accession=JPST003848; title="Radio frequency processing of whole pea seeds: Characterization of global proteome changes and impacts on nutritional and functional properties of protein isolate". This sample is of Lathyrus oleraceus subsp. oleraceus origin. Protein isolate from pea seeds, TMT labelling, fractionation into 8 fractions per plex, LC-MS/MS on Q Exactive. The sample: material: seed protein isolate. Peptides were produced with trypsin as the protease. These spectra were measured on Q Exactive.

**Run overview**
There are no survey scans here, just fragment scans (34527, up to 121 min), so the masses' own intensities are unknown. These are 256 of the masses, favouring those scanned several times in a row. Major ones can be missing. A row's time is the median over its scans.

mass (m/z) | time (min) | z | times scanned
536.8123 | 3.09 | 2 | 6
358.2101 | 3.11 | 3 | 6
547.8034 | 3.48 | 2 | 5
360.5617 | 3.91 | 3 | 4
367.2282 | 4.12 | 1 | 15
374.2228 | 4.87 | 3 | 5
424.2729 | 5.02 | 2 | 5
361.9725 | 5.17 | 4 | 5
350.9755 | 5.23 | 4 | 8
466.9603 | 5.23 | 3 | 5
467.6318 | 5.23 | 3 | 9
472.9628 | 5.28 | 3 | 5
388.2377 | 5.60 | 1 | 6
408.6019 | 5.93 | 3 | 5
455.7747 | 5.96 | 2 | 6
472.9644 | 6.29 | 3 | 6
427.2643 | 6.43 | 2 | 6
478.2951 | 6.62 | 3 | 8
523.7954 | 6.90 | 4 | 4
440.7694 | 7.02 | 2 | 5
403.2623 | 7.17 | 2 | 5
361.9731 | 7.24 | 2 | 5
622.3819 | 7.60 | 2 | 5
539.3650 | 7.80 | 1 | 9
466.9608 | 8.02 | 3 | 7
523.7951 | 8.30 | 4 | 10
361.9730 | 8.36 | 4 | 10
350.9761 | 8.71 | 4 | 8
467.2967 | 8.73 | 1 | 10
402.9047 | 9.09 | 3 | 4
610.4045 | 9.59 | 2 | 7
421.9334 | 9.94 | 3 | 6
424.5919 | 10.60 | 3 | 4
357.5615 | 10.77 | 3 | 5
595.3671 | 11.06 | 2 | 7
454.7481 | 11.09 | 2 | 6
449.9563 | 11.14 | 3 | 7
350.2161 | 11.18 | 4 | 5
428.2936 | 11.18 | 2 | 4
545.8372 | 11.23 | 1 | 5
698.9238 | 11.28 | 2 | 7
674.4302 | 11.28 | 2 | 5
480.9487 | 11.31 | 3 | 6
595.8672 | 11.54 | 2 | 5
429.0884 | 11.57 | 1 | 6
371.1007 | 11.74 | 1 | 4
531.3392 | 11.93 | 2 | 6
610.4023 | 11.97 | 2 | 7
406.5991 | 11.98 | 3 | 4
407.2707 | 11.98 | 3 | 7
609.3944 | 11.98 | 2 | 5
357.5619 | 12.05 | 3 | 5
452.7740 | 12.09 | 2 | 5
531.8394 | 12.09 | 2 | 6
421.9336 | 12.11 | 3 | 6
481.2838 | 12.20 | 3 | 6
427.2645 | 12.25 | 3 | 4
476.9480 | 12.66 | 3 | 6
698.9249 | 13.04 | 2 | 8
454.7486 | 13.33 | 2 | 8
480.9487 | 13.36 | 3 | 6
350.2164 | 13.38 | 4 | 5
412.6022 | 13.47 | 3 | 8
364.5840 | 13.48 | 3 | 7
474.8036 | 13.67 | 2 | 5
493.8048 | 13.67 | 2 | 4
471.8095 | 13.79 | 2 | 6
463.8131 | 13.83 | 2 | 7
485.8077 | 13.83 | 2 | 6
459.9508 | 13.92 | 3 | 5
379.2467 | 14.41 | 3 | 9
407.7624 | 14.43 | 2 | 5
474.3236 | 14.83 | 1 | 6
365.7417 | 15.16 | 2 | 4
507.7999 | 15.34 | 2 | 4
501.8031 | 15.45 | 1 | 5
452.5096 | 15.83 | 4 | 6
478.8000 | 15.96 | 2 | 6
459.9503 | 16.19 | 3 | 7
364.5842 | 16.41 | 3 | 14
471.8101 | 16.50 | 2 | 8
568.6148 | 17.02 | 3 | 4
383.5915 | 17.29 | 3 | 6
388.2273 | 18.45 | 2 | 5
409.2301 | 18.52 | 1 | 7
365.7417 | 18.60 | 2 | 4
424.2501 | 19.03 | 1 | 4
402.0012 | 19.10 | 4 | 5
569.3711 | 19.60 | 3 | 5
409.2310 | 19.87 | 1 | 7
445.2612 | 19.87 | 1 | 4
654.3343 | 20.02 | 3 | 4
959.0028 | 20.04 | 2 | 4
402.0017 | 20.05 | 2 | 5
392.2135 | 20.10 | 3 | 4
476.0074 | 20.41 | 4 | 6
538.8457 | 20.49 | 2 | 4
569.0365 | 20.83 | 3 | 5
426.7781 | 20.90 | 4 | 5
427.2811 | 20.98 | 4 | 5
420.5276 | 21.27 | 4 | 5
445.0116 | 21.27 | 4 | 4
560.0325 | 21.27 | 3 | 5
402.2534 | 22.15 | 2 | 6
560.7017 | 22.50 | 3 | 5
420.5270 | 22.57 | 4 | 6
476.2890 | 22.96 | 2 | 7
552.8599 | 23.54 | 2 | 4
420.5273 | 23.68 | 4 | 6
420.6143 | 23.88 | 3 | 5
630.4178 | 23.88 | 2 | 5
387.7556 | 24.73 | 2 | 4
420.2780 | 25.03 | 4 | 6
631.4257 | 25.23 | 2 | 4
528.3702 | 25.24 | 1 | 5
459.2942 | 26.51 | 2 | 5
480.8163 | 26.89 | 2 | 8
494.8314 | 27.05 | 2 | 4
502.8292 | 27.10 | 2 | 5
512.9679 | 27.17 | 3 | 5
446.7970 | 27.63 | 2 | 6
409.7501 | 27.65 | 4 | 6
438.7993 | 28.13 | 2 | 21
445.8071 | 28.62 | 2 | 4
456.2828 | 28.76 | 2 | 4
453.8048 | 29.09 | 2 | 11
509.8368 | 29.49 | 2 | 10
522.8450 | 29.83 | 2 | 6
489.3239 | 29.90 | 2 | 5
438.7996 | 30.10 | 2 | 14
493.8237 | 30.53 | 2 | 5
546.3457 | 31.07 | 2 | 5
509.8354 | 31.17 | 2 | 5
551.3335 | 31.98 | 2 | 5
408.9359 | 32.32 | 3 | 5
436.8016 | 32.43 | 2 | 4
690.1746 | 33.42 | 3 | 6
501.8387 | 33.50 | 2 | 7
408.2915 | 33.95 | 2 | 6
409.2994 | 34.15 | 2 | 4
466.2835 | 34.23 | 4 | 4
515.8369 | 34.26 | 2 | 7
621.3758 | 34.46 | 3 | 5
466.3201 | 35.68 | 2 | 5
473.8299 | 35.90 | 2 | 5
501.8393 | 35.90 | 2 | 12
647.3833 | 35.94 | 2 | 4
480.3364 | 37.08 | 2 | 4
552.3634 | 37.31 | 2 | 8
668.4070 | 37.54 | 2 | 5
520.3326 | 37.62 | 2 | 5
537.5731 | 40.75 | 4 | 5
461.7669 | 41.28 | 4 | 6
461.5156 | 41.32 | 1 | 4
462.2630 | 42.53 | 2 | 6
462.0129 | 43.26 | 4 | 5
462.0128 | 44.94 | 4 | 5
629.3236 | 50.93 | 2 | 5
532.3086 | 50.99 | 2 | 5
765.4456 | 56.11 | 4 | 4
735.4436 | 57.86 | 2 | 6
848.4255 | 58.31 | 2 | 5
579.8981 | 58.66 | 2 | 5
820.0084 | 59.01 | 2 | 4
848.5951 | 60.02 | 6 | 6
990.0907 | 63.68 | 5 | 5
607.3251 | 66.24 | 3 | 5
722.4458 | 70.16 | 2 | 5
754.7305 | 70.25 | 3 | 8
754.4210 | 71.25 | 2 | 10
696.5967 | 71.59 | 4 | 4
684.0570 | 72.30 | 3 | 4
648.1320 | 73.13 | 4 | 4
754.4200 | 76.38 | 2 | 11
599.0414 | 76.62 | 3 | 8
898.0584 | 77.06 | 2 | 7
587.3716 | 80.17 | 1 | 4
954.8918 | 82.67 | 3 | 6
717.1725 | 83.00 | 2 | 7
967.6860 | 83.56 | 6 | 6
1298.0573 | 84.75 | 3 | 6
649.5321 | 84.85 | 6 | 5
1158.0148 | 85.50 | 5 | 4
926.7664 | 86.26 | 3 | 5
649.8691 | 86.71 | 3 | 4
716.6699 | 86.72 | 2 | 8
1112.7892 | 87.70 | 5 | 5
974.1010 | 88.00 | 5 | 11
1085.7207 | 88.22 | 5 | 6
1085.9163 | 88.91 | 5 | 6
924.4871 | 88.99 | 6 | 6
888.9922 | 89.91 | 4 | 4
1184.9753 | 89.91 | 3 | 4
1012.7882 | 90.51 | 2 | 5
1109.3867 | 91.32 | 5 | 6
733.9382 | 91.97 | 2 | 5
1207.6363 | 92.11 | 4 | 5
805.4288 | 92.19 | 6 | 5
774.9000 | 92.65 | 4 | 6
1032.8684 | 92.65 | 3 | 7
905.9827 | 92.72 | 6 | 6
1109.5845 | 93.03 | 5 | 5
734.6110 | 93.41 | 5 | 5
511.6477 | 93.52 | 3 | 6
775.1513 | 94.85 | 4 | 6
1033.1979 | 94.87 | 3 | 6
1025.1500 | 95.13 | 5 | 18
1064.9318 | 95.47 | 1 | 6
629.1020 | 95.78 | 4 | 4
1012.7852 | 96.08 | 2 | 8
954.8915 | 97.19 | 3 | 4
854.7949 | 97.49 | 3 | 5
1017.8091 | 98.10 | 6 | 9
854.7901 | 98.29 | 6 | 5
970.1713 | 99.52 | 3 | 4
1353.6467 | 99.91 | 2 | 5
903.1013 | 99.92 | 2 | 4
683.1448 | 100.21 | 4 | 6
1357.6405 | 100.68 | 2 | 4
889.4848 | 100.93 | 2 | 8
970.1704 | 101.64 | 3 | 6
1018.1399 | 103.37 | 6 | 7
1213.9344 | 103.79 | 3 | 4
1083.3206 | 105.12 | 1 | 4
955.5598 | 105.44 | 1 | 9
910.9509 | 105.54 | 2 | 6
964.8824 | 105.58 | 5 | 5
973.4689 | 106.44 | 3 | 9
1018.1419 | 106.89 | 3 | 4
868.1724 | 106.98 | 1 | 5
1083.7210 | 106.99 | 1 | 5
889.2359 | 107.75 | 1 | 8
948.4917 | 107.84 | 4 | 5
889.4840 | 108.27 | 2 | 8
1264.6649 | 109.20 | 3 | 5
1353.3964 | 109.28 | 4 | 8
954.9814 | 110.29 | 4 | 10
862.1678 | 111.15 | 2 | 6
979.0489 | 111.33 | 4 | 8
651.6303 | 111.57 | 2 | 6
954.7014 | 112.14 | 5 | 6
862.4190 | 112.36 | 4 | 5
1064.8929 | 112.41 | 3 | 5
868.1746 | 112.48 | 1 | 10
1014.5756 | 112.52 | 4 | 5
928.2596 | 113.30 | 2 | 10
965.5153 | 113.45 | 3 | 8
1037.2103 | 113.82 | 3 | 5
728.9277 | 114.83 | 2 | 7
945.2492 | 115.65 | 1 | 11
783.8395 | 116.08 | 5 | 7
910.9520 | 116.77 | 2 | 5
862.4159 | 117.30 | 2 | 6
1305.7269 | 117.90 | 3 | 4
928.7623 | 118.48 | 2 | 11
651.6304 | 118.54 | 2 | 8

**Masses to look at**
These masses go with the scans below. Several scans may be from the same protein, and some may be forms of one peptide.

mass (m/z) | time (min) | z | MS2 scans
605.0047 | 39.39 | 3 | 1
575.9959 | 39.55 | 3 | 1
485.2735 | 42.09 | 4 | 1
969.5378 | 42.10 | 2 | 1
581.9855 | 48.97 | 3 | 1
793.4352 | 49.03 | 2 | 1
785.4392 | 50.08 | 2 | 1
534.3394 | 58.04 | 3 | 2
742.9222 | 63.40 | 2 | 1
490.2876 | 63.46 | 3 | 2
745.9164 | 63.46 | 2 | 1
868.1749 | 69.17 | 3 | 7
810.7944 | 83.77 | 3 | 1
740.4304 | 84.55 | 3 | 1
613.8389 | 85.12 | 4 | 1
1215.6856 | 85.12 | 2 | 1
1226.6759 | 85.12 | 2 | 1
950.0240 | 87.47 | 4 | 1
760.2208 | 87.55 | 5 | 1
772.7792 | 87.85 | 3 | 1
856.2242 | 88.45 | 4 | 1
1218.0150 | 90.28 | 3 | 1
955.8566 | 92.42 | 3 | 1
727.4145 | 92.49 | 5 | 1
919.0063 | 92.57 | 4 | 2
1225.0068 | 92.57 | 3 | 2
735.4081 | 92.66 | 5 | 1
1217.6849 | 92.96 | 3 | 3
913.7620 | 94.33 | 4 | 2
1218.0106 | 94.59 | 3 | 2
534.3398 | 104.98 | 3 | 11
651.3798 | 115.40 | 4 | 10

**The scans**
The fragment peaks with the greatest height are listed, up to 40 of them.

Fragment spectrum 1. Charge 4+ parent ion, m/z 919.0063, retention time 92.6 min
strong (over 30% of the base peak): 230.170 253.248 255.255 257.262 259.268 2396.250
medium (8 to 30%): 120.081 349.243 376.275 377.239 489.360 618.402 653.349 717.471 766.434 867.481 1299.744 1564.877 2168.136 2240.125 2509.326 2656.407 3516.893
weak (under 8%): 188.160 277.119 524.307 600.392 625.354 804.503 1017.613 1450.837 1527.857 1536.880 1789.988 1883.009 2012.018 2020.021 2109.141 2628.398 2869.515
Peak identities: y1 +K(tmt) 376.28 | y2 +I 489.36 | y3 +E 618.40 | y4 +V 717.47 | y5 +S 804.50 | y7 +VN 1017.61 | y16 2109.14 | b1 +(tmt)-F 377.24 | b2 +F 524.31 | b3 +E 653.35 | b4 +I 766.43 | b5 +T 867.48 | b8 +PEK(tmt) 1450.84 | b9 +N 1564.88 | b11 +PQ 1789.99 | b14 +LQD(na) 2168.14 | b16 +LD 2396.25 | b17 +I 2509.33 | b18 +F 2656.41 | b20 +VN 2869.52 | y3-H2O 600.39 | a1 349.24 | a3 625.35 | a9 1536.88 | a18 2628.40 | int FE 277.12 | immonium F 120.08 | whole tag 230.17
Proposed peptide: (tmt)-FFEITPEK(tmt)NPQLQDLDIFVNSVEIK(tmt) + a sodium ion in place of a proton (+21.982 Da) (site open), probable

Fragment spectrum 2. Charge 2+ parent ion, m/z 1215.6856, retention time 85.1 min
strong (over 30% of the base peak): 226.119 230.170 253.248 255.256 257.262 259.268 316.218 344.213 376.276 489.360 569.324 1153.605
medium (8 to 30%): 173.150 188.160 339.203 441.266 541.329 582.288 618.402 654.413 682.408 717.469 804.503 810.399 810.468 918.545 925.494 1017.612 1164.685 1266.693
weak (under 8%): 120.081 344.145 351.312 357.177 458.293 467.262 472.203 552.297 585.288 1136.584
Against scan 1, the neutral mass is about 1242.64 Da lighter. Recurring here: scan 1's y1, y2, y3, y4, y5 and y7. Moved by the same mass: scan 1's b14 to 925.49 (b6 here), b16 to 1153.61 (b8 here), b17 to 1266.69 (b9 here).
Peak identities: y1 +K(tmt) 376.28 | y2 +I 489.36 | y3 +E 618.40 | y4 +V 717.47 | y5 +S 804.50 | y6 +N 918.55 | y7 +V 1017.61 | y8 +F 1164.69 | b1 +(tmt)-N 344.21 | b2 +P 441.27 | b3 +Q 569.32 | b4 +L 682.41 | b5 +Q 810.47 | b6 +D 925.49 | b8 +LD 1153.61 | b9 +I 1266.69 | b3-NH3 552.30 | b8-NH3 1136.58 | a1 316.22 | a3 541.33 | a4 654.41 | int PQ 226.12 | int PQL 339.20 | int DLD 344.15 | int LQD 357.18 | int PQLQ 467.26 | int QDLD 472.20 | int PQLQD 582.29 | immonium F 120.08 | whole tag 230.17
Proposed peptide: (tmt)-NPQLQDLDIFVNSVEIK(tmt), secure

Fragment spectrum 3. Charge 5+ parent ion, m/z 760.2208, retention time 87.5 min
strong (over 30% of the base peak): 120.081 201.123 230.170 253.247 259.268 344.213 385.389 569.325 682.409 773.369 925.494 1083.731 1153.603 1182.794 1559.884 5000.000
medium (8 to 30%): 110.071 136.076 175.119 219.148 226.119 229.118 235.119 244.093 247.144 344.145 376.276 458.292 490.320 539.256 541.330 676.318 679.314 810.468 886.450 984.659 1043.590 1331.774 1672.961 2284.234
Peak identities: y1 +R 175.12 | y4 +YNS 539.26 | y5 +H 676.32 | y6 +P 773.37 | y7 +L 886.45 | b1 +(tmt)-N 344.21 | b3 +PQ 569.33 | b4 +L 682.41 | b5 +Q 810.47 | b6 +D 925.49 | b8 +LD 1153.60 | a3 541.33 | int SL 201.12 | int FV-CO 219.15 | int PQ 226.12 | int DL 229.12 | int PH 235.12 | int QD 244.09 | int FV 247.14 | int DLD 344.15 | immonium H 110.07 | immonium F 120.08 | immonium Y 136.08 | whole tag 230.17
Proposed peptide: (tmt)-NPQLQDLDIFVNSVEIK(tmt)EGSLLLPHYNSR, uncertain; alternatively (tmt)-NPQLQDLDIFVNSVEIK(tmt)EGSILLPHYNSR, uncertain

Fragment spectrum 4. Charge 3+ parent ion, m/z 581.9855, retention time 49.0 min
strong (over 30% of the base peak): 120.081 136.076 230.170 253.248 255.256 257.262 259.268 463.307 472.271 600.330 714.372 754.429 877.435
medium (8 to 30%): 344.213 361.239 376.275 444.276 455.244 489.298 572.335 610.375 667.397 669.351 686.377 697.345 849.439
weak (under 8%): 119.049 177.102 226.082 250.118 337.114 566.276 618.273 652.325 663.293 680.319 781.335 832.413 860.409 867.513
Peak identities: y1 +K(tmt) 376.28 | y2 +S 463.31 | y3 +F 610.38 | y4 +G 667.40 | y5 +S 754.43 | y6 +L 867.51 | b1 +(tmt)-N 344.21 | b2 +Q 472.27 | b3 +Q 600.33 | b4 +N 714.37 | b5 +Y 877.44 | b2-NH3 455.24 | b4-NH3 697.35 | b5-NH3 860.41 | a2 444.28 | a3 572.34 | a4 686.38 | a5 849.44 | immonium F 120.08 | immonium Y 136.08 | whole tag 230.17
Proposed peptide: (tmt)-NQQNYLSGFSK(tmt), secure

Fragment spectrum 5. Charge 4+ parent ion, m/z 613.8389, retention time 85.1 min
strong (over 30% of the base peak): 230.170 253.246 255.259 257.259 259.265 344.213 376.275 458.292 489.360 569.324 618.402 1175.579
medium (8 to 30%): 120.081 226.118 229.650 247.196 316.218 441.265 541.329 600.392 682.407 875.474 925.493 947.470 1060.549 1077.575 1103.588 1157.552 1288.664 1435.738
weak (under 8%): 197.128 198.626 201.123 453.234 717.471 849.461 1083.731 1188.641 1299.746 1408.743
Compared with scan 2, the neutral mass is about 21.97 Da heavier. Recurring here: that scan's b1, b2, b3, b4, y1, y2, y3 and y4. Moved by the same mass: scan 2's b6 to 947.47, b8 to 1175.58, b9 to 1288.66.
Peak identities: y1 +K(tmt) 376.28 | y2 +I 489.36 | y3 +E 618.40 | y4 +V 717.47 | b1 +(tmt)-N 344.21 | b2 +P 441.27 | b3 +Q 569.32 | b4 +L 682.41 | b6 +QD(na) 947.47 | b7 +L 1060.55 | b8 +D 1175.58 | b9 +I 1288.66 | b10 +F 1435.74 | y3-H2O 600.39 | a1 316.22 | a3 541.33 | int PQ 226.12 | immonium F 120.08 | whole tag 230.17
Proposed peptide: (tmt)-NPQLQDLDIFVNSVEIK(tmt), carrying a sodium ion in place of a proton (+21.982 Da) at an undetermined site, probable

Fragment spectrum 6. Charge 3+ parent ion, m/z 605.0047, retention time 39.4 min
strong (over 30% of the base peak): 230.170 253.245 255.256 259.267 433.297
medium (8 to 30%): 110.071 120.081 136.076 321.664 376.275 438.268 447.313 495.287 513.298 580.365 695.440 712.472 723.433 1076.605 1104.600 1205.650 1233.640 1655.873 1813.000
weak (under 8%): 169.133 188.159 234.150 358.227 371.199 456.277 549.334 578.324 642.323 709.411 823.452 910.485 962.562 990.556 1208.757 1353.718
Peak identities: y1 +K(tmt) 376.28 | y2 +G 433.30 | y3 +F 580.37 | y4 +E 709.41 | y5 +N 823.45 | y6 +S 910.49 | b7 990.56 | b8 +N 1104.60 | b9 +E 1233.64 | b2-NH3 456.28 | b3-NH3 513.30 | b5-NH3 723.43 | a7 962.56 | a8 1076.61 | a9 1205.65 | precursor 1813.00 | immonium F 120.08 | immonium Y 136.08 | whole tag 230.17
Proposed peptide: (tmt)-SRGPIYSNEFGK(tmt), secure

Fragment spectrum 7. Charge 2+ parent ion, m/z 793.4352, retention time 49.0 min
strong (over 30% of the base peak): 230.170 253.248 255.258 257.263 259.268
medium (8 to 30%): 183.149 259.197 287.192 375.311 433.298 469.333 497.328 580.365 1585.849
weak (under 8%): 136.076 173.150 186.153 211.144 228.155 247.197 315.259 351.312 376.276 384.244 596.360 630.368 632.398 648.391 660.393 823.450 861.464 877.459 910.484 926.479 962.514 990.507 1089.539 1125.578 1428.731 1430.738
Peak identities: no ion series assigned
Proposed peptide: none found

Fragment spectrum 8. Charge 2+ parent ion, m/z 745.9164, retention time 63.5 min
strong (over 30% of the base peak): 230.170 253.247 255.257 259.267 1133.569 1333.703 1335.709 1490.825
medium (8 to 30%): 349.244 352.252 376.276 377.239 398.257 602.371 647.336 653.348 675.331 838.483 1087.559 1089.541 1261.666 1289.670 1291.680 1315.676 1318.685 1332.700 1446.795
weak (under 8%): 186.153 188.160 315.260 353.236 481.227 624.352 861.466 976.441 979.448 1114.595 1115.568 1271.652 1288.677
Peak identities: y1 +K(tmt) 376.28 | y3 +PE(na) 624.35 | y5 +LT 838.48 | y7 +FE 1114.60 | b1 +(tmt)-F 377.24 | b3 +FE 653.35 | b7 1115.57 | a1 349.24 | a7 1087.56 | precursor 1490.83 | whole tag 230.17
Proposed peptide: (tmt)-FFELTPEK(tmt) and a sodium ion in place of a proton (+21.982 Da), position not fixed by the fragments, outside chance; alternatively (tmt)-FFEITPEK(tmt) with a sodium ion in place of a proton (+21.982 Da); the site is not settled, outside chance

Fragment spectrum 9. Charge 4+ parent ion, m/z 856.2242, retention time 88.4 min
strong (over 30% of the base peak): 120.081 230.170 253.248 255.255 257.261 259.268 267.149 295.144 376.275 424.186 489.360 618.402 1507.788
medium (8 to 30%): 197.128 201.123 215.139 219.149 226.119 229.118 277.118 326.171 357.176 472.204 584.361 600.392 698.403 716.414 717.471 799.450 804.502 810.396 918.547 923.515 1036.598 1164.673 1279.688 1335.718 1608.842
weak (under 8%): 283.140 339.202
Relative to scan 1, this peptide measures about 251.13 Da lighter. The peaks in common include that scan's y1, y2, y3, y4 and y5.
Peak identities: y1 +K(tmt) 376.28 | y2 +I 489.36 | y3 +E 618.40 | y4 +V 717.47 | y5 +S 804.50 | y6 +N 918.55 | y8 +FV 1164.67 | b2 +FF 295.14 | b3 +E 424.19 | b9 1335.72 | y3-H2O 600.39 | a2 267.15 | int IT-H2O 197.13 | int DL-CO 201.12 | int IT 215.14 | int PQ 226.12 | int DL 229.12 | int FE 277.12 | int PQL 339.20 | int LQD 357.18 | int QDLD 472.20 | int PEK(tmt) 584.36 | int PEK(tmt)N 698.40 | int PEK(tmt)NPQ 923.52 | immonium F 120.08 | whole tag 230.17
Proposed peptide: FFEITPEK(tmt)NPQLQDLDIFVNSVEIK(tmt), probable

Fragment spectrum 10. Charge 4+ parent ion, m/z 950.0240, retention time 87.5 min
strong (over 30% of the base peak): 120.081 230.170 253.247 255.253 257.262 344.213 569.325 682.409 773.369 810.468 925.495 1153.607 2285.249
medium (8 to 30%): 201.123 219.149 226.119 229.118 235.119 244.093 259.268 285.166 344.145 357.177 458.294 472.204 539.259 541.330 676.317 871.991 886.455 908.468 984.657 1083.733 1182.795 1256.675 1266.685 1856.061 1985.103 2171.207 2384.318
Peak identities: y4 539.26 | y5 +H 676.32 | y6 +P 773.37 | y7 +L 886.46 | y11 1256.68 | y13++ +K(tmt)E 871.99 | y14 +I 1856.06 | y15 +E 1985.10 | y17 +SV 2171.21 | y18 +N 2285.25 | y19 +V 2384.32 | b1 +(tmt)-N 344.21 | b3 +PQ 569.33 | b4 +L 682.41 | b5 +Q 810.47 | b6 +D 925.50 | b8 +LD 1153.61 | b9 +I 1266.69 | b6-NH3 908.47 | a3 541.33 | int SL 201.12 | int PQ 226.12 | int DL 229.12 | int PH 235.12 | int QD 244.09 | int DLD 344.15 | int LQD 357.18 | int QDLD 472.20 | immonium F 120.08 | whole tag 230.17
Proposed peptide: (tmt)-NPQLQDLDIFVNSVEIK(tmt)EGSLLLPHYNSR, uncertain; alternatively (tmt)-NPQLQDLDIFVNSVEIK(tmt)EGSILLPHYNSR, uncertain

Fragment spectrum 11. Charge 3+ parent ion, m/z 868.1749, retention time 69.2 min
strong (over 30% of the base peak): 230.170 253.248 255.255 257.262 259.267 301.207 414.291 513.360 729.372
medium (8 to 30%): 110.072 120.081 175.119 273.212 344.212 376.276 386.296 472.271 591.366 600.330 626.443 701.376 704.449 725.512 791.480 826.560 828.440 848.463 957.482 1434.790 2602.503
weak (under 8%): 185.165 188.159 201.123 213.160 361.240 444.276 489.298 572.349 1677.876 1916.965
Peak identities: y1 +R 175.12 | y5 572.35 | y7 +FE 848.46 | y11 1434.79 | y13 +NE 1677.88 | b1 +(tmt)-A 301.21 | b2 +I 414.29 | b3 +V 513.36 | b4 +I 626.44 | b5 +V 725.51 | b6 +T 826.56 | a1 273.21 | a2 386.30 | precursor 2602.50 | immonium F 120.08 | whole tag 230.17
Proposed peptide: (tmt)-AIVIVTVNEGK(tmt)GDFELVGQR, secure

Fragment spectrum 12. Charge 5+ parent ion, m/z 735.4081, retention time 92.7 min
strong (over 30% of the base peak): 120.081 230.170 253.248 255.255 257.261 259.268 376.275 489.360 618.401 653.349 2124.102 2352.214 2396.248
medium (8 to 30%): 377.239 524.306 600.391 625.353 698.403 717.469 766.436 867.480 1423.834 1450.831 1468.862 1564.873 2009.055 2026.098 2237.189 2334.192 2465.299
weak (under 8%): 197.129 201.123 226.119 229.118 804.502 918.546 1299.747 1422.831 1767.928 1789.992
Same neutral mass as scan 1, at another charge and at about the same time. Recurring here: that scan's b9, b11, b16, y1, y2, y3, y4 and y5.
Peak identities: y1 +K(tmt) 376.28 | y2 +I 489.36 | y3 +E 618.40 | y4 +V 717.47 | y5 +S 804.50 | y6 +N 918.55 | b1 +(tmt)-F 377.24 | b2 +F 524.31 | b3 +E 653.35 | b4 +I 766.44 | b5 +T 867.48 | b8 +PEK(tmt) 1450.83 | b9 +N 1564.87 | b11 +PQ 1789.99 | b16 2396.25 | y3-H2O 600.39 | a3 625.35 | a8 1422.83 | int LD-CO 201.12 | int PQ 226.12 | int LD 229.12 | int PEK(tmt)N 698.40 | immonium F 120.08 | whole tag 230.17 | a8 M+1 1423.83
Proposed peptide: (tmt)-FFEITPEK(tmt)NPQLQDLDIFVNSVEIK(tmt), carrying a sodium ion in place of a proton (+21.982 Da) at an undetermined site, probable

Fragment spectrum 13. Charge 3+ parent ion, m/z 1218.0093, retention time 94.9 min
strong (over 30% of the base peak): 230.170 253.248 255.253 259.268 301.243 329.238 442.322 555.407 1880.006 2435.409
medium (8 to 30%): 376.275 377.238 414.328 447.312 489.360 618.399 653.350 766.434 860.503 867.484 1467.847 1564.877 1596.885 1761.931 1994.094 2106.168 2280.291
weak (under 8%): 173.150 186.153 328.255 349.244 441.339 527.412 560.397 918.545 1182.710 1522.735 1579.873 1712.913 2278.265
Peak identities: y1 +K(tmt) 376.28 | y2 +I 489.36 | y3 +E 618.40 | y6 +NSV 918.55 | b1 +(tmt)-F 377.24 | b3 +FE 653.35 | b4 +I 766.43 | b5 +T 867.48 | b9 1564.88 | a1 349.24 | whole tag 230.17
Proposed peptide: (tmt)-FFEITPEK(tmt)NPQLQ(deam)DLDIFVNSVEIK(tmt), outside chance; alternatively (tmt)-FFEITPEK(tmt)NPQLQDLDIFVNSVEIK(tmt) selected as M+1, outside chance; alternatively (tmt)-FFEITPEK(tmt)NPQ(deam)LQDLDIFVNSVEIK(tmt), outside chance

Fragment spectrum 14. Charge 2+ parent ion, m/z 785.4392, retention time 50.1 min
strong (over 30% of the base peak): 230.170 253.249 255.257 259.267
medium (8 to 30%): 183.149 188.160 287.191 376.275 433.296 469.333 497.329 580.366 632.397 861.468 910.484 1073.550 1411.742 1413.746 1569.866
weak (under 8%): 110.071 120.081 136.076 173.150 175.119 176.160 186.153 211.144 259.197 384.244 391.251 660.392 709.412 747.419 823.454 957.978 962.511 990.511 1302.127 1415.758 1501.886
Against scan 6, this peptide measures about 243.13 Da lighter. The peaks in common include that scan's y1, y2, y3, y4, y5 and y6. Moved by the same mass: that scan's b7 to 747.42 (b5 here), b8 to 861.47 (b6 here), b9 to 990.51 (b7 here).
Peak identities: y1 +K(tmt) 376.28 | y2 +G 433.30 | y3 +F 580.37 | y4 +E 709.41 | y5 +N 823.45 | y6 +S 910.48 | y7 +Y 1073.55 | b1 +(tmt)-G 287.19 | b2 +P 384.24 | b3 +I 497.33 | b4 +Y 660.39 | b5 +S 747.42 | b6 +N 861.47 | b7 +E 990.51 | a1 259.20 | a3 469.33 | a4 632.40 | a7 962.51 | precursor 1569.87 | immonium F 120.08 | immonium Y 136.08 | whole tag 230.17
Proposed peptide: (tmt)-GPIYSNEFGK(tmt), secure

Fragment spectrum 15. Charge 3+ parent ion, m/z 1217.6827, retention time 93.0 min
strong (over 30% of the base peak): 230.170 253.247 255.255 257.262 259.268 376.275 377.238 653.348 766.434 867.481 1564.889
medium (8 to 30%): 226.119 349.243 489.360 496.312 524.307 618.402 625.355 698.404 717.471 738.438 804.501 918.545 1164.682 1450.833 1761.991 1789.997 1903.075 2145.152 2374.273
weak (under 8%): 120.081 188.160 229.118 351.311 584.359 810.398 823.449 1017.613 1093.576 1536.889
Compared with scan 9, this peptide measures about 229.16 Da heavier. Shared peaks include that scan's y1, y2, y3, y4, y5, y6 and y8. Shifted by that mass: scan 9's b2 to 524.31, b3 to 653.35, b9 to 1564.89.
Peak identities: y1 +K(tmt) 376.28 | y2 +I 489.36 | y3 +E 618.40 | y4 +V 717.47 | y5 +S 804.50 | y6 +N 918.55 | y7 +V 1017.61 | y8 +F 1164.68 | b1 +(tmt)-F 377.24 | b2 +F 524.31 | b3 +E 653.35 | b4 +I 766.43 | b5 +T 867.48 | b7 +PE 1093.58 | b8 +K(tmt) 1450.83 | b9 +N 1564.89 | b11 +PQ 1790.00 | b12 +L 1903.08 | b16 2374.27 | a1 349.24 | a2 496.31 | a3 625.36 | a4 738.44 | a9 1536.89 | a11 1761.99 | int PQ 226.12 | int DL 229.12 | int PEK(tmt) 584.36 | int PEK(tmt)N 698.40 | immonium F 120.08 | whole tag 230.17
Proposed peptide: (tmt)-FFEITPEK(tmt)NPQLQDLDIFVNSVEIK(tmt), secure

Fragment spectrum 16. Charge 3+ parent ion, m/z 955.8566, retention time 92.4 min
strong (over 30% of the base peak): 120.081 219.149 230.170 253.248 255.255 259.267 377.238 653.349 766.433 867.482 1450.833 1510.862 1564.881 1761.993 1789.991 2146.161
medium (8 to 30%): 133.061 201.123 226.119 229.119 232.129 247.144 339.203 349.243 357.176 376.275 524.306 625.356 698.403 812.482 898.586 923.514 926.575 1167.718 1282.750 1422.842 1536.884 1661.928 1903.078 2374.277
Relative to scan 15, this peptide measures about 785.48 Da lighter. Recurring here: scan 15's b3, b4, b5, b8, b9, b11, b12 and b16. Shifted by that mass: scan 15's y7 to 232.13 (y2 here).
Peak identities: y1 +N 133.06 | y2 +V 232.13 | b1 +(tmt)-F 377.24 | b2 +F 524.31 | b3 +E 653.35 | b4 +I 766.43 | b5 +T 867.48 | b8 +PEK(tmt) 1450.83 | b9 +N 1564.88 | b10 +P 1661.93 | b11 +Q 1789.99 | b12 +L 1903.08 | b14 +QD 2146.16 | b16 +LD 2374.28 | a1 349.24 | a3 625.36 | a8 1422.84 | a9 1536.88 | a11 1761.99 | int DL-CO 201.12 | int FV-CO 219.15 | int PQ 226.12 | int DL 229.12 | int FV 247.14 | int PQL 339.20 | int LQD 357.18 | int PEK(tmt)N 698.40 | int PEK(tmt)NPQ 923.51 | immonium F 120.08 | whole tag 230.17
Proposed peptide: (tmt)-FFEITPEK(tmt)NPQLQDLDIFVN, secure

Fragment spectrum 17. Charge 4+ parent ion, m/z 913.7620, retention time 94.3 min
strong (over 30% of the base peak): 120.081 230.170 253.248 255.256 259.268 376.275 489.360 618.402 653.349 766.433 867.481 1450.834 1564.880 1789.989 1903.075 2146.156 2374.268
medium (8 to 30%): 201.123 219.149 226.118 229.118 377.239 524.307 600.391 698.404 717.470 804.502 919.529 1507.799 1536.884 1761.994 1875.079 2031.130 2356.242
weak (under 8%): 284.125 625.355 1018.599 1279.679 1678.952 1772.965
Compared with scan 15, the neutral mass is about 0.99 Da heavier. Shared peaks include scan 15's b11, b12, b16, y1, y2, y3, y4 and y5. Shifted by that mass: scan 15's y6 to 919.53, y7 to 1018.60.
Peak identities: y1 +K(tmt) 376.28 | y2 +I 489.36 | y3 +E 618.40 | y4 +V 717.47 | y5 +S 804.50 | y6 +N(deam) 919.53 | y7 +V 1018.60 | b1 +(tmt)-F 377.24 | b2 +F 524.31 | b3 +E 653.35 | b4 +I 766.43 | b5 +T 867.48 | b8 +PEK(tmt) 1450.83 | b9 +N 1564.88 | b11 +PQ 1789.99 | b12 +L 1903.08 | b13 +Q 2031.13 | b14 +D 2146.16 | b16 +LD 2374.27 | y3-H2O 600.39 | b11-NH3 1772.97 | b16-H2O 2356.24 | a3 625.36 | a9 1536.88 | a11 1761.99 | a12 1875.08 | int DL-CO 201.12 | int PQ 226.12 | int DL 229.12 | int PEK(tmt)N 698.40 | immonium F 120.08 | whole tag 230.17
Proposed peptide: (tmt)-FFEITPEK(tmt)NPQLQDLDIFVN(deam)SVEIK(tmt), secure

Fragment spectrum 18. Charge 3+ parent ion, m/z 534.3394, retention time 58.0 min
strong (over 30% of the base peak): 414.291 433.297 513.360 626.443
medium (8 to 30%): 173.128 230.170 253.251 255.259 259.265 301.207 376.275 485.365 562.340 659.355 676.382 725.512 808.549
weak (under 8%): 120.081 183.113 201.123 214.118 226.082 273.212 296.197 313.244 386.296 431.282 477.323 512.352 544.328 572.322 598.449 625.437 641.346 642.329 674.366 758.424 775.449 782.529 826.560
Relative to scan 11, this peptide measures about 1001.51 Da lighter. The peaks in common include that scan's b1, b2, b3, b4, b5 and b6. Shifted by that mass: that scan's y13 to 676.38 (y4 here).
Peak identities: y1 +K(tmt) 376.28 | y2 +G 433.30 | y3 +E 562.34 | y4 +N 676.38 | y5 +V 775.45 | b1 +(tmt)-A 301.21 | b2 +I 414.29 | b3 +V 513.36 | b4 +I 626.44 | b5 +V 725.51 | b6 +T 826.56 | y3-H2O 544.33 | y4-NH3 659.36 | y5-NH3 758.42 | b6-H2O 808.55 | a1 273.21 | a2 386.30 | a3 485.37 | a4 598.45 | int VT-CO 173.13 | int VT-H2O 183.11 | int VT 201.12 | int VN 214.12 | whole tag 230.17
Proposed peptide: (tmt)-AIVIVTVNEGK(tmt), secure

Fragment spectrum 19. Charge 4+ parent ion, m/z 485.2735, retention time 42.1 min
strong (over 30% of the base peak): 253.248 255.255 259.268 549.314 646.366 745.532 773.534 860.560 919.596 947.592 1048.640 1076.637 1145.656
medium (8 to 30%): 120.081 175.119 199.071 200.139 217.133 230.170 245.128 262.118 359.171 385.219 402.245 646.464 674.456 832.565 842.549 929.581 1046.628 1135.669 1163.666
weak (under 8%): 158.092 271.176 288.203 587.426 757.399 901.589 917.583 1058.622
Peak identities: y1 +R 175.12 | y2 +L 288.20 | y3 +N 402.25 | y4 +F 549.31 | y5 +P 646.37 | b1 +(tmt)-K(tmt) 587.43 | b2 +S 674.46 | b3 +V 773.53 | b4 +S 860.56 | b5 +S 947.59 | b6 +E 1076.64 | b7 +S 1163.67 | y1-NH3 158.09 | y2-NH3 271.18 | y3-NH3 385.22 | y6-H2O 757.40 | b4-H2O 842.55 | b5-H2O 929.58 | b6-H2O 1058.62 | b7-H2O 1145.66 | a2 646.46 | a3 745.53 | a4 832.57 | a5 919.60 | a6 1048.64 | a7 1135.67 | int PF-CO 217.13 | int PF 245.13 | int FN 262.12 | int PFN 359.17 | immonium F 120.08 | whole tag 230.17
Proposed peptide: (tmt)-K(tmt)SVSSESEPFNLR, secure

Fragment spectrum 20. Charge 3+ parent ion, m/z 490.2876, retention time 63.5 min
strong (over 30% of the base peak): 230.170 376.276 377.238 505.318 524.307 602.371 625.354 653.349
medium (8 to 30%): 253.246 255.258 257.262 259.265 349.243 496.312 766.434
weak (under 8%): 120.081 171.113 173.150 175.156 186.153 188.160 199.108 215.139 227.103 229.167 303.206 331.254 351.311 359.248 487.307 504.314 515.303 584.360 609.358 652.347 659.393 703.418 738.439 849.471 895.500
Peak identities: y1 +K(tmt) 376.28 | y2 +E 505.32 | y3 +P 602.37 | y4 +T 703.42 | b1 +(tmt)-F 377.24 | b2 +F 524.31 | b3 +E 653.35 | b4 +L 766.43 | y1-NH3 359.25 | y2-H2O 487.31 | y3-H2O 584.36 | b5-H2O 849.47 | a1 349.24 | a2 496.31 | a3 625.35 | a4 738.44 | int TP-CO 171.11 | int TP 199.11 | int LT 215.14 | int PE 227.10 | immonium F 120.08 | whole tag 230.17
Proposed peptide: (tmt)-FFELTPEK(tmt), uncertain; alternatively (tmt)-FFEITPEK(tmt), uncertain

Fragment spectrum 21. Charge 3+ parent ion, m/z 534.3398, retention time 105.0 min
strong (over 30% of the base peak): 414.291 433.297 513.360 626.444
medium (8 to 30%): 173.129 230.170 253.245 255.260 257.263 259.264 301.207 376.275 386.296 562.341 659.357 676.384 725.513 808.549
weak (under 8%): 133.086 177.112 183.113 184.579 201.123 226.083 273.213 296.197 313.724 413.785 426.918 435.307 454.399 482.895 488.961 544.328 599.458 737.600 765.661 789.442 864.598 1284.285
Same precursor as scan 18, but 47 min later. Recurring here: scan 18's b2, b3, b4, b5, y1, y2, y3 and y4.
Peak identities: y1 +K(tmt) 376.28 | y2 +G 433.30 | y3 +E 562.34 | y4 +N 676.38 | b1 +(tmt)-A 301.21 | b2 +I 414.29 | b3 +V 513.36 | b4 +I 626.44 | b5 +V 725.51 | y3-H2O 544.33 | y4-NH3 659.36 | b6-H2O 808.55 | a1 273.21 | a2 386.30 | int VT-CO 173.13 | int VT-H2O 183.11 | int VT 201.12 | whole tag 230.17
Proposed peptide: (tmt)-AIVIVTVNEGK(tmt), secure

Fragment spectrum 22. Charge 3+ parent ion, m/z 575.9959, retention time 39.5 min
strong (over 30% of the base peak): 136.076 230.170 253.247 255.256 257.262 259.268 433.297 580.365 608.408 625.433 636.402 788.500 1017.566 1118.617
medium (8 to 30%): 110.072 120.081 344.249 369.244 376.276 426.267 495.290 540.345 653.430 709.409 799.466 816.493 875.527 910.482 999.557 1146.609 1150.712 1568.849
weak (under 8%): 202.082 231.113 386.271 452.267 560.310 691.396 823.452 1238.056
Against scan 6, the neutral mass is about 87.03 Da lighter. The peaks in common include scan 6's y1, y2, y3, y4, y5 and y6. Moved by the same mass: that scan's b8 to 1017.57 (b7 here), b9 to 1146.61 (b8 here).
Peak identities: y1 +K(tmt) 376.28 | y2 +G 433.30 | y3 +F 580.37 | y4 +E 709.41 | y5 +N 823.45 | y6 +S 910.48 | b1 +(tmt)-R 386.27 | b3 +GP 540.35 | b4 +I 653.43 | b5 +Y 816.49 | b6++ +S 452.27 | b7 +N 1017.57 | b8 +E 1146.61 | y4-H2O 691.40 | b2-NH3 426.27 | b4-NH3 636.40 | b5-NH3 799.47 | b7-H2O 999.56 | a4 625.43 | a5 788.50 | a8 1118.62 | immonium F 120.08 | immonium Y 136.08 | whole tag 230.17
Proposed peptide: (tmt)-RGPIYSNEFGK(tmt), secure

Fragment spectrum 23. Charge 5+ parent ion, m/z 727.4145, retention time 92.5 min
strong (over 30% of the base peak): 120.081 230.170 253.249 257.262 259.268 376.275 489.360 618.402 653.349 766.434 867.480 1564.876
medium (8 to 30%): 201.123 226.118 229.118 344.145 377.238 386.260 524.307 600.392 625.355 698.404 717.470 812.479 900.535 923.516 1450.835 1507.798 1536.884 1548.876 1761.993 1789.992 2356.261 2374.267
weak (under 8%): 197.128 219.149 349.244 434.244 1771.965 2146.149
Against scan 15, this peptide measures about 17.99 Da lighter. Recurring here: that scan's b8, b9, b11, b16, y1, y2, y3 and y4. Shifted by that mass: that scan's y6 to 900.54.
Peak identities: y1 +K(tmt) 376.28 | y2 +I 489.36 | y3 +E 618.40 | y4 +V 717.47 | y6 +NS(-h2o) 900.54 | b1 +(tmt)-F 377.24 | b2 +F 524.31 | b3 +E 653.35 | b4 +I 766.43 | b5 +T 867.48 | b8 +PEK(tmt) 1450.84 | b9 +N 1564.88 | b11 +PQ 1789.99 | b14 +LQD 2146.15 | b16 +LD 2374.27 | y3-H2O 600.39 | b11-H2O 1771.97 | b16-H2O 2356.26 | a1 349.24 | a3 625.36 | a9 1536.88 | a11 1761.99 | int DL-CO 201.12 | int PQ 226.12 | int DL 229.12 | int DLD 344.15 | int PEK(tmt)N 698.40 | int PEK(tmt)NPQ 923.52 | immonium F 120.08 | whole tag 230.17
Proposed peptide: (tmt)-FFEITPEK(tmt)NPQLQDLDIFVNS(-h2o)VEIK(tmt), favoured

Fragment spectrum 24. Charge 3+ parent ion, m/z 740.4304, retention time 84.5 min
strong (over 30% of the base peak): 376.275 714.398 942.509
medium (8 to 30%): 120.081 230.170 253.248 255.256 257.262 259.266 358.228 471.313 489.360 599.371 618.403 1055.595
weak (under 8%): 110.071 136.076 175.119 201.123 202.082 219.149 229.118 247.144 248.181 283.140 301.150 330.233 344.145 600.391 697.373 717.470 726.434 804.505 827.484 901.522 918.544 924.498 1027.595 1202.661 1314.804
Compared with scan 2, this peptide measures about 211.09 Da lighter. The peaks in common include scan 2's y1, y2, y3, y4, y5 and y6. Shifted by that mass: that scan's b3 to 358.23 (b1 here), b4 to 471.31 (b2 here), b5 to 599.37 (b3 here), b6 to 714.40 (b4 here), b8 to 942.51 (b6 here).
Peak identities: y1 +K(tmt) 376.28 | y2 +I 489.36 | y3 +E 618.40 | y4 +V 717.47 | y5 +S 804.51 | y6 +N 918.54 | b1 +(tmt)-Q 358.23 | b2 +L 471.31 | b3 +Q 599.37 | b4 +D 714.40 | b5 +L 827.48 | b6 +D 942.51 | b7 +I 1055.60 | b8 +F 1202.66 | y3-H2O 600.39 | y6-NH3 901.52 | b4-NH3 697.37 | b6-H2O 924.50 | a1 330.23 | a7 1027.60 | int DL-CO 201.12 | int NS 202.08 | int FV-CO 219.15 | int DL 229.12 | int FV 247.14 | int VNS-H2O 283.14 | int VNS 301.15 | int DLD 344.15 | immonium F 120.08 | whole tag 230.17
Proposed peptide: (tmt)-QLQDLDIFVNSVEIK(tmt), secure

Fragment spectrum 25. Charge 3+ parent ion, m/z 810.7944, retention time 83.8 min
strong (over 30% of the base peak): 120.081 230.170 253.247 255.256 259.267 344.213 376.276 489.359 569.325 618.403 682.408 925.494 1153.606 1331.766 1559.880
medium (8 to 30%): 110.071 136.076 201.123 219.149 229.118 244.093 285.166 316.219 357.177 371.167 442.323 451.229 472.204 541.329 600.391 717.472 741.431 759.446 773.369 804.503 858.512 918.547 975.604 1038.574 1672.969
Same neutral mass as scan 2, at another charge. Recurring here: scan 2's b6, b8, y1, y2, y3, y4, y5 and y6.
Peak identities: y1 +K(tmt) 376.28 | y2 +I 489.36 | y3 +E 618.40 | y4 +V 717.47 | y5 +S 804.50 | y6 +N 918.55 | b1 +(tmt)-N 344.21 | b3 +PQ 569.33 | b4 +L 682.41 | b6 +QD 925.49 | b7 +L 1038.57 | b8 +D 1153.61 | y3-H2O 600.39 | a1 316.22 | a3 541.33 | int DL-CO 201.12 | int DL 229.12 | int QD 244.09 | int LQD 357.18 | int QDLD 472.20 | immonium F 120.08 | whole tag 230.17
Proposed peptide: (tmt)-NPQLQDLDIFVNSVEIK(tmt), secure

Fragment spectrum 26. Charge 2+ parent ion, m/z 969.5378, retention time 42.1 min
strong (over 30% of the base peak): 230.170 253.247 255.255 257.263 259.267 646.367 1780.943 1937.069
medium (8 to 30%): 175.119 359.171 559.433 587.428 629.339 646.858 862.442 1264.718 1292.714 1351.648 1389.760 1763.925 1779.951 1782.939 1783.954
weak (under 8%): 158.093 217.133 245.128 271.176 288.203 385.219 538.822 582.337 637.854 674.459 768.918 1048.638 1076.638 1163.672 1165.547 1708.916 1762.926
The same neutral mass as scan 19, in a different charge state and at about the same time. The peaks in common include scan 19's b1, b2, b6, b7, y1, y2 and y5.
Peak identities: y1 +R 175.12 | y2 +L 288.20 | y5 +PFN 646.37 | y7 +SE 862.44 | y10 +SSE 1165.55 | y12 +SV 1351.65 | b1 +(tmt)-K(tmt) 587.43 | b2 +S 674.46 | b6 1076.64 | b6++ 538.82 | b7 +S 1163.67 | b7++ 582.34 | b8 +E 1292.71 | b8++ 646.86 | b9 +P 1389.76 | b10++ +F 768.92 | y1-NH3 158.09 | y2-NH3 271.18 | y3-NH3 385.22 | y5-NH3 629.34 | b8-H2O++ 637.85 | a1 559.43 | a6 1048.64 | a8 1264.72 | int PFN 359.17 | whole tag 230.17
Proposed peptide: (tmt)-K(tmt)SVSSESEPFNLR, secure

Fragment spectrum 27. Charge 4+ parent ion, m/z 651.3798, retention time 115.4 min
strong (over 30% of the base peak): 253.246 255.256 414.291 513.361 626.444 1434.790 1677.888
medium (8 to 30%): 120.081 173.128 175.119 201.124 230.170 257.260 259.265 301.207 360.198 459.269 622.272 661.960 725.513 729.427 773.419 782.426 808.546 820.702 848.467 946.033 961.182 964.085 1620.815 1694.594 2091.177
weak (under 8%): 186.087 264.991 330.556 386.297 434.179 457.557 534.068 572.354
Same neutral mass as scan 11, in a different charge state, but 46 min later. Shared peaks include that scan's b3, b4, b5, y1, y5, y7, y11 and y13.
Peak identities: y1 +R 175.12 | y3 +GQ 360.20 | y4 +V 459.27 | y5 +L 572.35 | y7 +FE 848.47 | y11 1434.79 | y12++ +E 782.43 | y13 +N 1677.89 | b1 +(tmt)-A 301.21 | b2 +I 414.29 | b3 +V 513.36 | b4 +I 626.44 | b5 +V 725.51 | y12-H2O++ 773.42 | b6-H2O 808.55 | a2 386.30 | int VT-CO 173.13 | int GQ 186.09 | int VT 201.12 | immonium F 120.08 | whole tag 230.17
Proposed peptide: (tmt)-AIVIVTVNEGK(tmt)GDFELVGQR, secure

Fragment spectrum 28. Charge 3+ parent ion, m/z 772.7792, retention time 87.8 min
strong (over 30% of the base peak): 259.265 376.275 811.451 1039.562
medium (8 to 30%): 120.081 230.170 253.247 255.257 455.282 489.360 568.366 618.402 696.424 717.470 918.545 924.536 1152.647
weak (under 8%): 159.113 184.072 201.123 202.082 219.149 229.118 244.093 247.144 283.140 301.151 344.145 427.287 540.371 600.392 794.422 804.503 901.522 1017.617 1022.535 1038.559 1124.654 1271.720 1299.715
Compared with scan 24, this peptide measures about 97.05 Da heavier. The peaks in common include that scan's y1, y2, y3, y4, y5 and y6. Shifted by that mass: scan 24's b1 to 455.28 (b2 here), b2 to 568.37 (b3 here), b3 to 696.42 (b4 here), b4 to 811.45 (b5 here), b5 to 924.54 (b6 here).
Peak identities: y1 +K(tmt) 376.28 | y2 +I 489.36 | y3 +E 618.40 | y4 +V 717.47 | y5 +S 804.50 | y6 +N 918.55 | y7 +V 1017.62 | b2 +(tmt)-PQ 455.28 | b3 +L 568.37 | b4 +Q 696.42 | b5 +D 811.45 | b6 +L 924.54 | b7 +D 1039.56 | b8 +I 1152.65 | b9 +F 1299.72 | y3-H2O 600.39 | y6-NH3 901.52 | b5-NH3 794.42 | b7-NH3 1022.54 | a2 427.29 | a3 540.37 | a8 1124.65 | a9 1271.72 | int NS-H2O 184.07 | int DL-CO 201.12 | int NS 202.08 | int FV-CO 219.15 | int DL 229.12 | int QD 244.09 | int FV 247.14 | int VNS-H2O 283.14 | int VNS 301.15 | int DLD 344.15 | immonium F 120.08 | whole tag 230.17
Proposed peptide: (tmt)-PQLQDLDIFVNSVEIK(tmt), secure

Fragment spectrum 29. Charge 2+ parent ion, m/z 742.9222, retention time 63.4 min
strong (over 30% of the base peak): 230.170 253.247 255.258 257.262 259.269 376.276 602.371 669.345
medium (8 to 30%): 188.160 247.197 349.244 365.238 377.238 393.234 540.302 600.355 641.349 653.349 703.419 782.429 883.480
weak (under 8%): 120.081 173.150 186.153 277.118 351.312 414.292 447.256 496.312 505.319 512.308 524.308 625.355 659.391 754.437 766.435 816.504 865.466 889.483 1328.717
Peak identities: no ion series assigned
Proposed peptide: no peptide assigned

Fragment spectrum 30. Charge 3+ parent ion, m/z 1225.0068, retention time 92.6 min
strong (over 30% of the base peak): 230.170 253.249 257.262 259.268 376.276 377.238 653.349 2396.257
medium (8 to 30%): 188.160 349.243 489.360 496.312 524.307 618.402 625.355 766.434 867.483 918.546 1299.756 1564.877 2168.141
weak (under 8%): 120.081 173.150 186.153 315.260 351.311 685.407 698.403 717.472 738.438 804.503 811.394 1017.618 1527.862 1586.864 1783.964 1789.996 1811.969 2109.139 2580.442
The same neutral mass as scan 1, in a different charge state and at about the same time. Shared peaks include that scan's b16, y1, y2, y3, y4, y5, y7 and y16.
Peak identities: y1 +K(tmt) 376.28 | y2 +I 489.36 | y3 +E 618.40 | y4 +V 717.47 | y5 +S 804.50 | y6 +N 918.55 | y7 +V 1017.62 | y16 2109.14 | y18 +K(tmt)N 2580.44 | b1 +(tmt)-F 377.24 | b2 +F 524.31 | b3 +E 653.35 | b4 +I 766.43 | b5 +T 867.48 | b9 1564.88 | b11 +PQ 1790.00 | b14 +LQD(na) 2168.14 | b16 +LD 2396.26 | a1 349.24 | a2 496.31 | a3 625.36 | a4 738.44 | int TPEK(tmt) 685.41 | int PEK(tmt)N 698.40 | immonium F 120.08 | whole tag 230.17
Proposed peptide: (tmt)-FFEITPEK(tmt)NPQLQDLDIFVNSVEIK(tmt) with a sodium ion in place of a proton (+21.982 Da); the site is not settled, probable

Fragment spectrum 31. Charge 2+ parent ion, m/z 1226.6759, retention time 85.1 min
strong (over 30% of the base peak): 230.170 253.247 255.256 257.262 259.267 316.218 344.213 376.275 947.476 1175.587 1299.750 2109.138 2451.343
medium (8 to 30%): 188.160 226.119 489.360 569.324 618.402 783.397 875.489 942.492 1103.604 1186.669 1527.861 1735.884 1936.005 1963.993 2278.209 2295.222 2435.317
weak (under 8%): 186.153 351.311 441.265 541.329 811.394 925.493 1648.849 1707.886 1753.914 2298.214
Peak identities: no ion series assigned
Proposed peptide: not identified

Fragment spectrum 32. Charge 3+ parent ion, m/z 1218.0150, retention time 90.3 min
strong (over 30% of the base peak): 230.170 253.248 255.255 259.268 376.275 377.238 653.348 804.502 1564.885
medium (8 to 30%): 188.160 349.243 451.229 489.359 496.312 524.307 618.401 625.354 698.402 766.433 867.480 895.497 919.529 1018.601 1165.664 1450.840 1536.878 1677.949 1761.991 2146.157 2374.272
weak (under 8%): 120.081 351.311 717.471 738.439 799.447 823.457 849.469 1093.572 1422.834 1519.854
Same neutral mass as scan 17, in a different charge state, but 4 min earlier. Shared peaks include that scan's b16, y1, y2, y3, y4, y5, y6 and y7.
Peak identities: y1 +K(tmt) 376.28 | y2 +I 489.36 | y3 +E 618.40 | y4 +V 717.47 | y5 +S 804.50 | y6 +N(deam) 919.53 | y7 +V 1018.60 | y8 +F 1165.66 | b1 +(tmt)-F 377.24 | b2 +F 524.31 | b3 +E 653.35 | b4 +I 766.43 | b5 +T 867.48 | b7 +PE 1093.57 | b8 +K(tmt) 1450.84 | b9 +N 1564.89 | b11++ +PQ 895.50 | b14 +LQD 2146.16 | b16 +LD 2374.27 | b5-H2O 849.47 | a1 349.24 | a2 496.31 | a3 625.35 | a4 738.44 | a8 1422.83 | a9 1536.88 | int PEK(tmt)N 698.40 | immonium F 120.08 | whole tag 230.17
Proposed peptide: (tmt)-FFEITPEK(tmt)NPQLQDLDIFVN(deam)SVEIK(tmt), secure

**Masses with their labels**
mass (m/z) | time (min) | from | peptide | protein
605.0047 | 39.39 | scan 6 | (tmt)-SRGPIYSNEFGK(tmt) | Vicilin (P13918)
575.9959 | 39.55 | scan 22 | (tmt)-RGPIYSNEFGK(tmt) | Vicilin (P13918)
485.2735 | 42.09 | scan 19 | (tmt)-K(tmt)SVSSESEPFNLR | Vicilin (P13918)
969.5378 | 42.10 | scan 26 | (tmt)-K(tmt)SVSSESEPFNLR | Vicilin (P13918)
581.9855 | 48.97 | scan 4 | (tmt)-NQQNYLSGFSK(tmt) | Vicilin (P13918)
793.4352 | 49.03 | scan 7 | no label | -
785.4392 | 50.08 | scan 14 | (tmt)-GPIYSNEFGK(tmt) | Vicilin (P13918)
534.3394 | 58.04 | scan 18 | (tmt)-AIVIVTVNEGK(tmt) | Vicilin (P13918)
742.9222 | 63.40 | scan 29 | no label | -
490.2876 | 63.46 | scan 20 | (tmt)-FFELTPEK(tmt) (I or L uncertain) | Vicilin (P13918)
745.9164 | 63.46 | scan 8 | (tmt)-FFELTPEK(tmt) with a sodium ion in place of a proton (+21.982 Da); the site is not settled (only a guess) | Vicilin (P13918), if the peptide is right
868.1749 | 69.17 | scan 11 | (tmt)-AIVIVTVNEGK(tmt)GDFELVGQR | Vicilin (P13918)
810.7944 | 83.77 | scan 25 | (tmt)-NPQLQDLDIFVNSVEIK(tmt) | Vicilin (P13918)
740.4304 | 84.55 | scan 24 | (tmt)-QLQDLDIFVNSVEIK(tmt) | Vicilin (P13918)
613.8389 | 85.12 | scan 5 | (tmt)-NPQLQDLDIFVNSVEIK(tmt), carrying a sodium ion in place of a proton (+21.982 Da) at an undetermined site | Vicilin (P13918)
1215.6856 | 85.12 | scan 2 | (tmt)-NPQLQDLDIFVNSVEIK(tmt) | Vicilin (P13918)
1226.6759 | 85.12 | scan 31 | no label | -
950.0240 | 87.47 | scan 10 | (tmt)-NPQLQDLDIFVNSVEIK(tmt)EGSLLLPHYNSR (I or L uncertain) | Vicilin (P13918)
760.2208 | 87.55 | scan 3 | (tmt)-NPQLQDLDIFVNSVEIK(tmt)EGSLLLPHYNSR (I or L uncertain) | Vicilin (P13918)
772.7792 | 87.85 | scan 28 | (tmt)-PQLQDLDIFVNSVEIK(tmt) | Vicilin (P13918)
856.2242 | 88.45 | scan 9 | FFEITPEK(tmt)NPQLQDLDIFVNSVEIK(tmt) | Vicilin (P13918)
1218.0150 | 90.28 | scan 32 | (tmt)-FFEITPEK(tmt)NPQLQDLDIFVN(deam)SVEIK(tmt) | Vicilin (P13918)
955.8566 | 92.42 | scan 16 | (tmt)-FFEITPEK(tmt)NPQLQDLDIFVN | Vicilin (P13918)
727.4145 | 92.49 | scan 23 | (tmt)-FFEITPEK(tmt)NPQLQDLDIFVNS(-h2o)VEIK(tmt) (uncertain) | Vicilin (P13918), if the peptide is right
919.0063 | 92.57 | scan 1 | (tmt)-FFEITPEK(tmt)NPQLQDLDIFVNSVEIK(tmt) with a sodium ion in place of a proton (+21.982 Da) (unlocalised) | Vicilin (P13918)
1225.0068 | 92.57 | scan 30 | (tmt)-FFEITPEK(tmt)NPQLQDLDIFVNSVEIK(tmt), carrying a sodium ion in place of a proton (+21.982 Da) at an undetermined site | Vicilin (P13918)
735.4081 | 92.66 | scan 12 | (tmt)-FFEITPEK(tmt)NPQLQDLDIFVNSVEIK(tmt) + a sodium ion in place of a proton (+21.982 Da) (site open) | Vicilin (P13918)
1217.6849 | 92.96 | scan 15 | (tmt)-FFEITPEK(tmt)NPQLQDLDIFVNSVEIK(tmt) | Vicilin (P13918)
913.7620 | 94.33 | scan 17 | (tmt)-FFEITPEK(tmt)NPQLQDLDIFVN(deam)SVEIK(tmt) | Vicilin (P13918)
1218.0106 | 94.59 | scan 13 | (tmt)-FFEITPEK(tmt)NPQLQ(deam)DLDIFVNSVEIK(tmt) (only a guess) | Vicilin (P13918), if the peptide is right
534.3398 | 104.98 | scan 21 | (tmt)-AIVIVTVNEGK(tmt) | Vicilin (P13918)
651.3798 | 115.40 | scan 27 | (tmt)-AIVIVTVNEGK(tmt)GDFELVGQR | Vicilin (P13918)

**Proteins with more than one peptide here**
- Scans 1, 2, 3, 4, 5, 6, 9, 10, 11, 12, 14, 15, 16, 17, 18, 19, 20, 21, 22, 24, 25, 26, 27, 28, 30 and 32: 14 peptides of Vicilin (P13918). These scans cover residues 169-179 and 245-326 of its 459 residues. Scans 8, 13 and 23 may belong here too.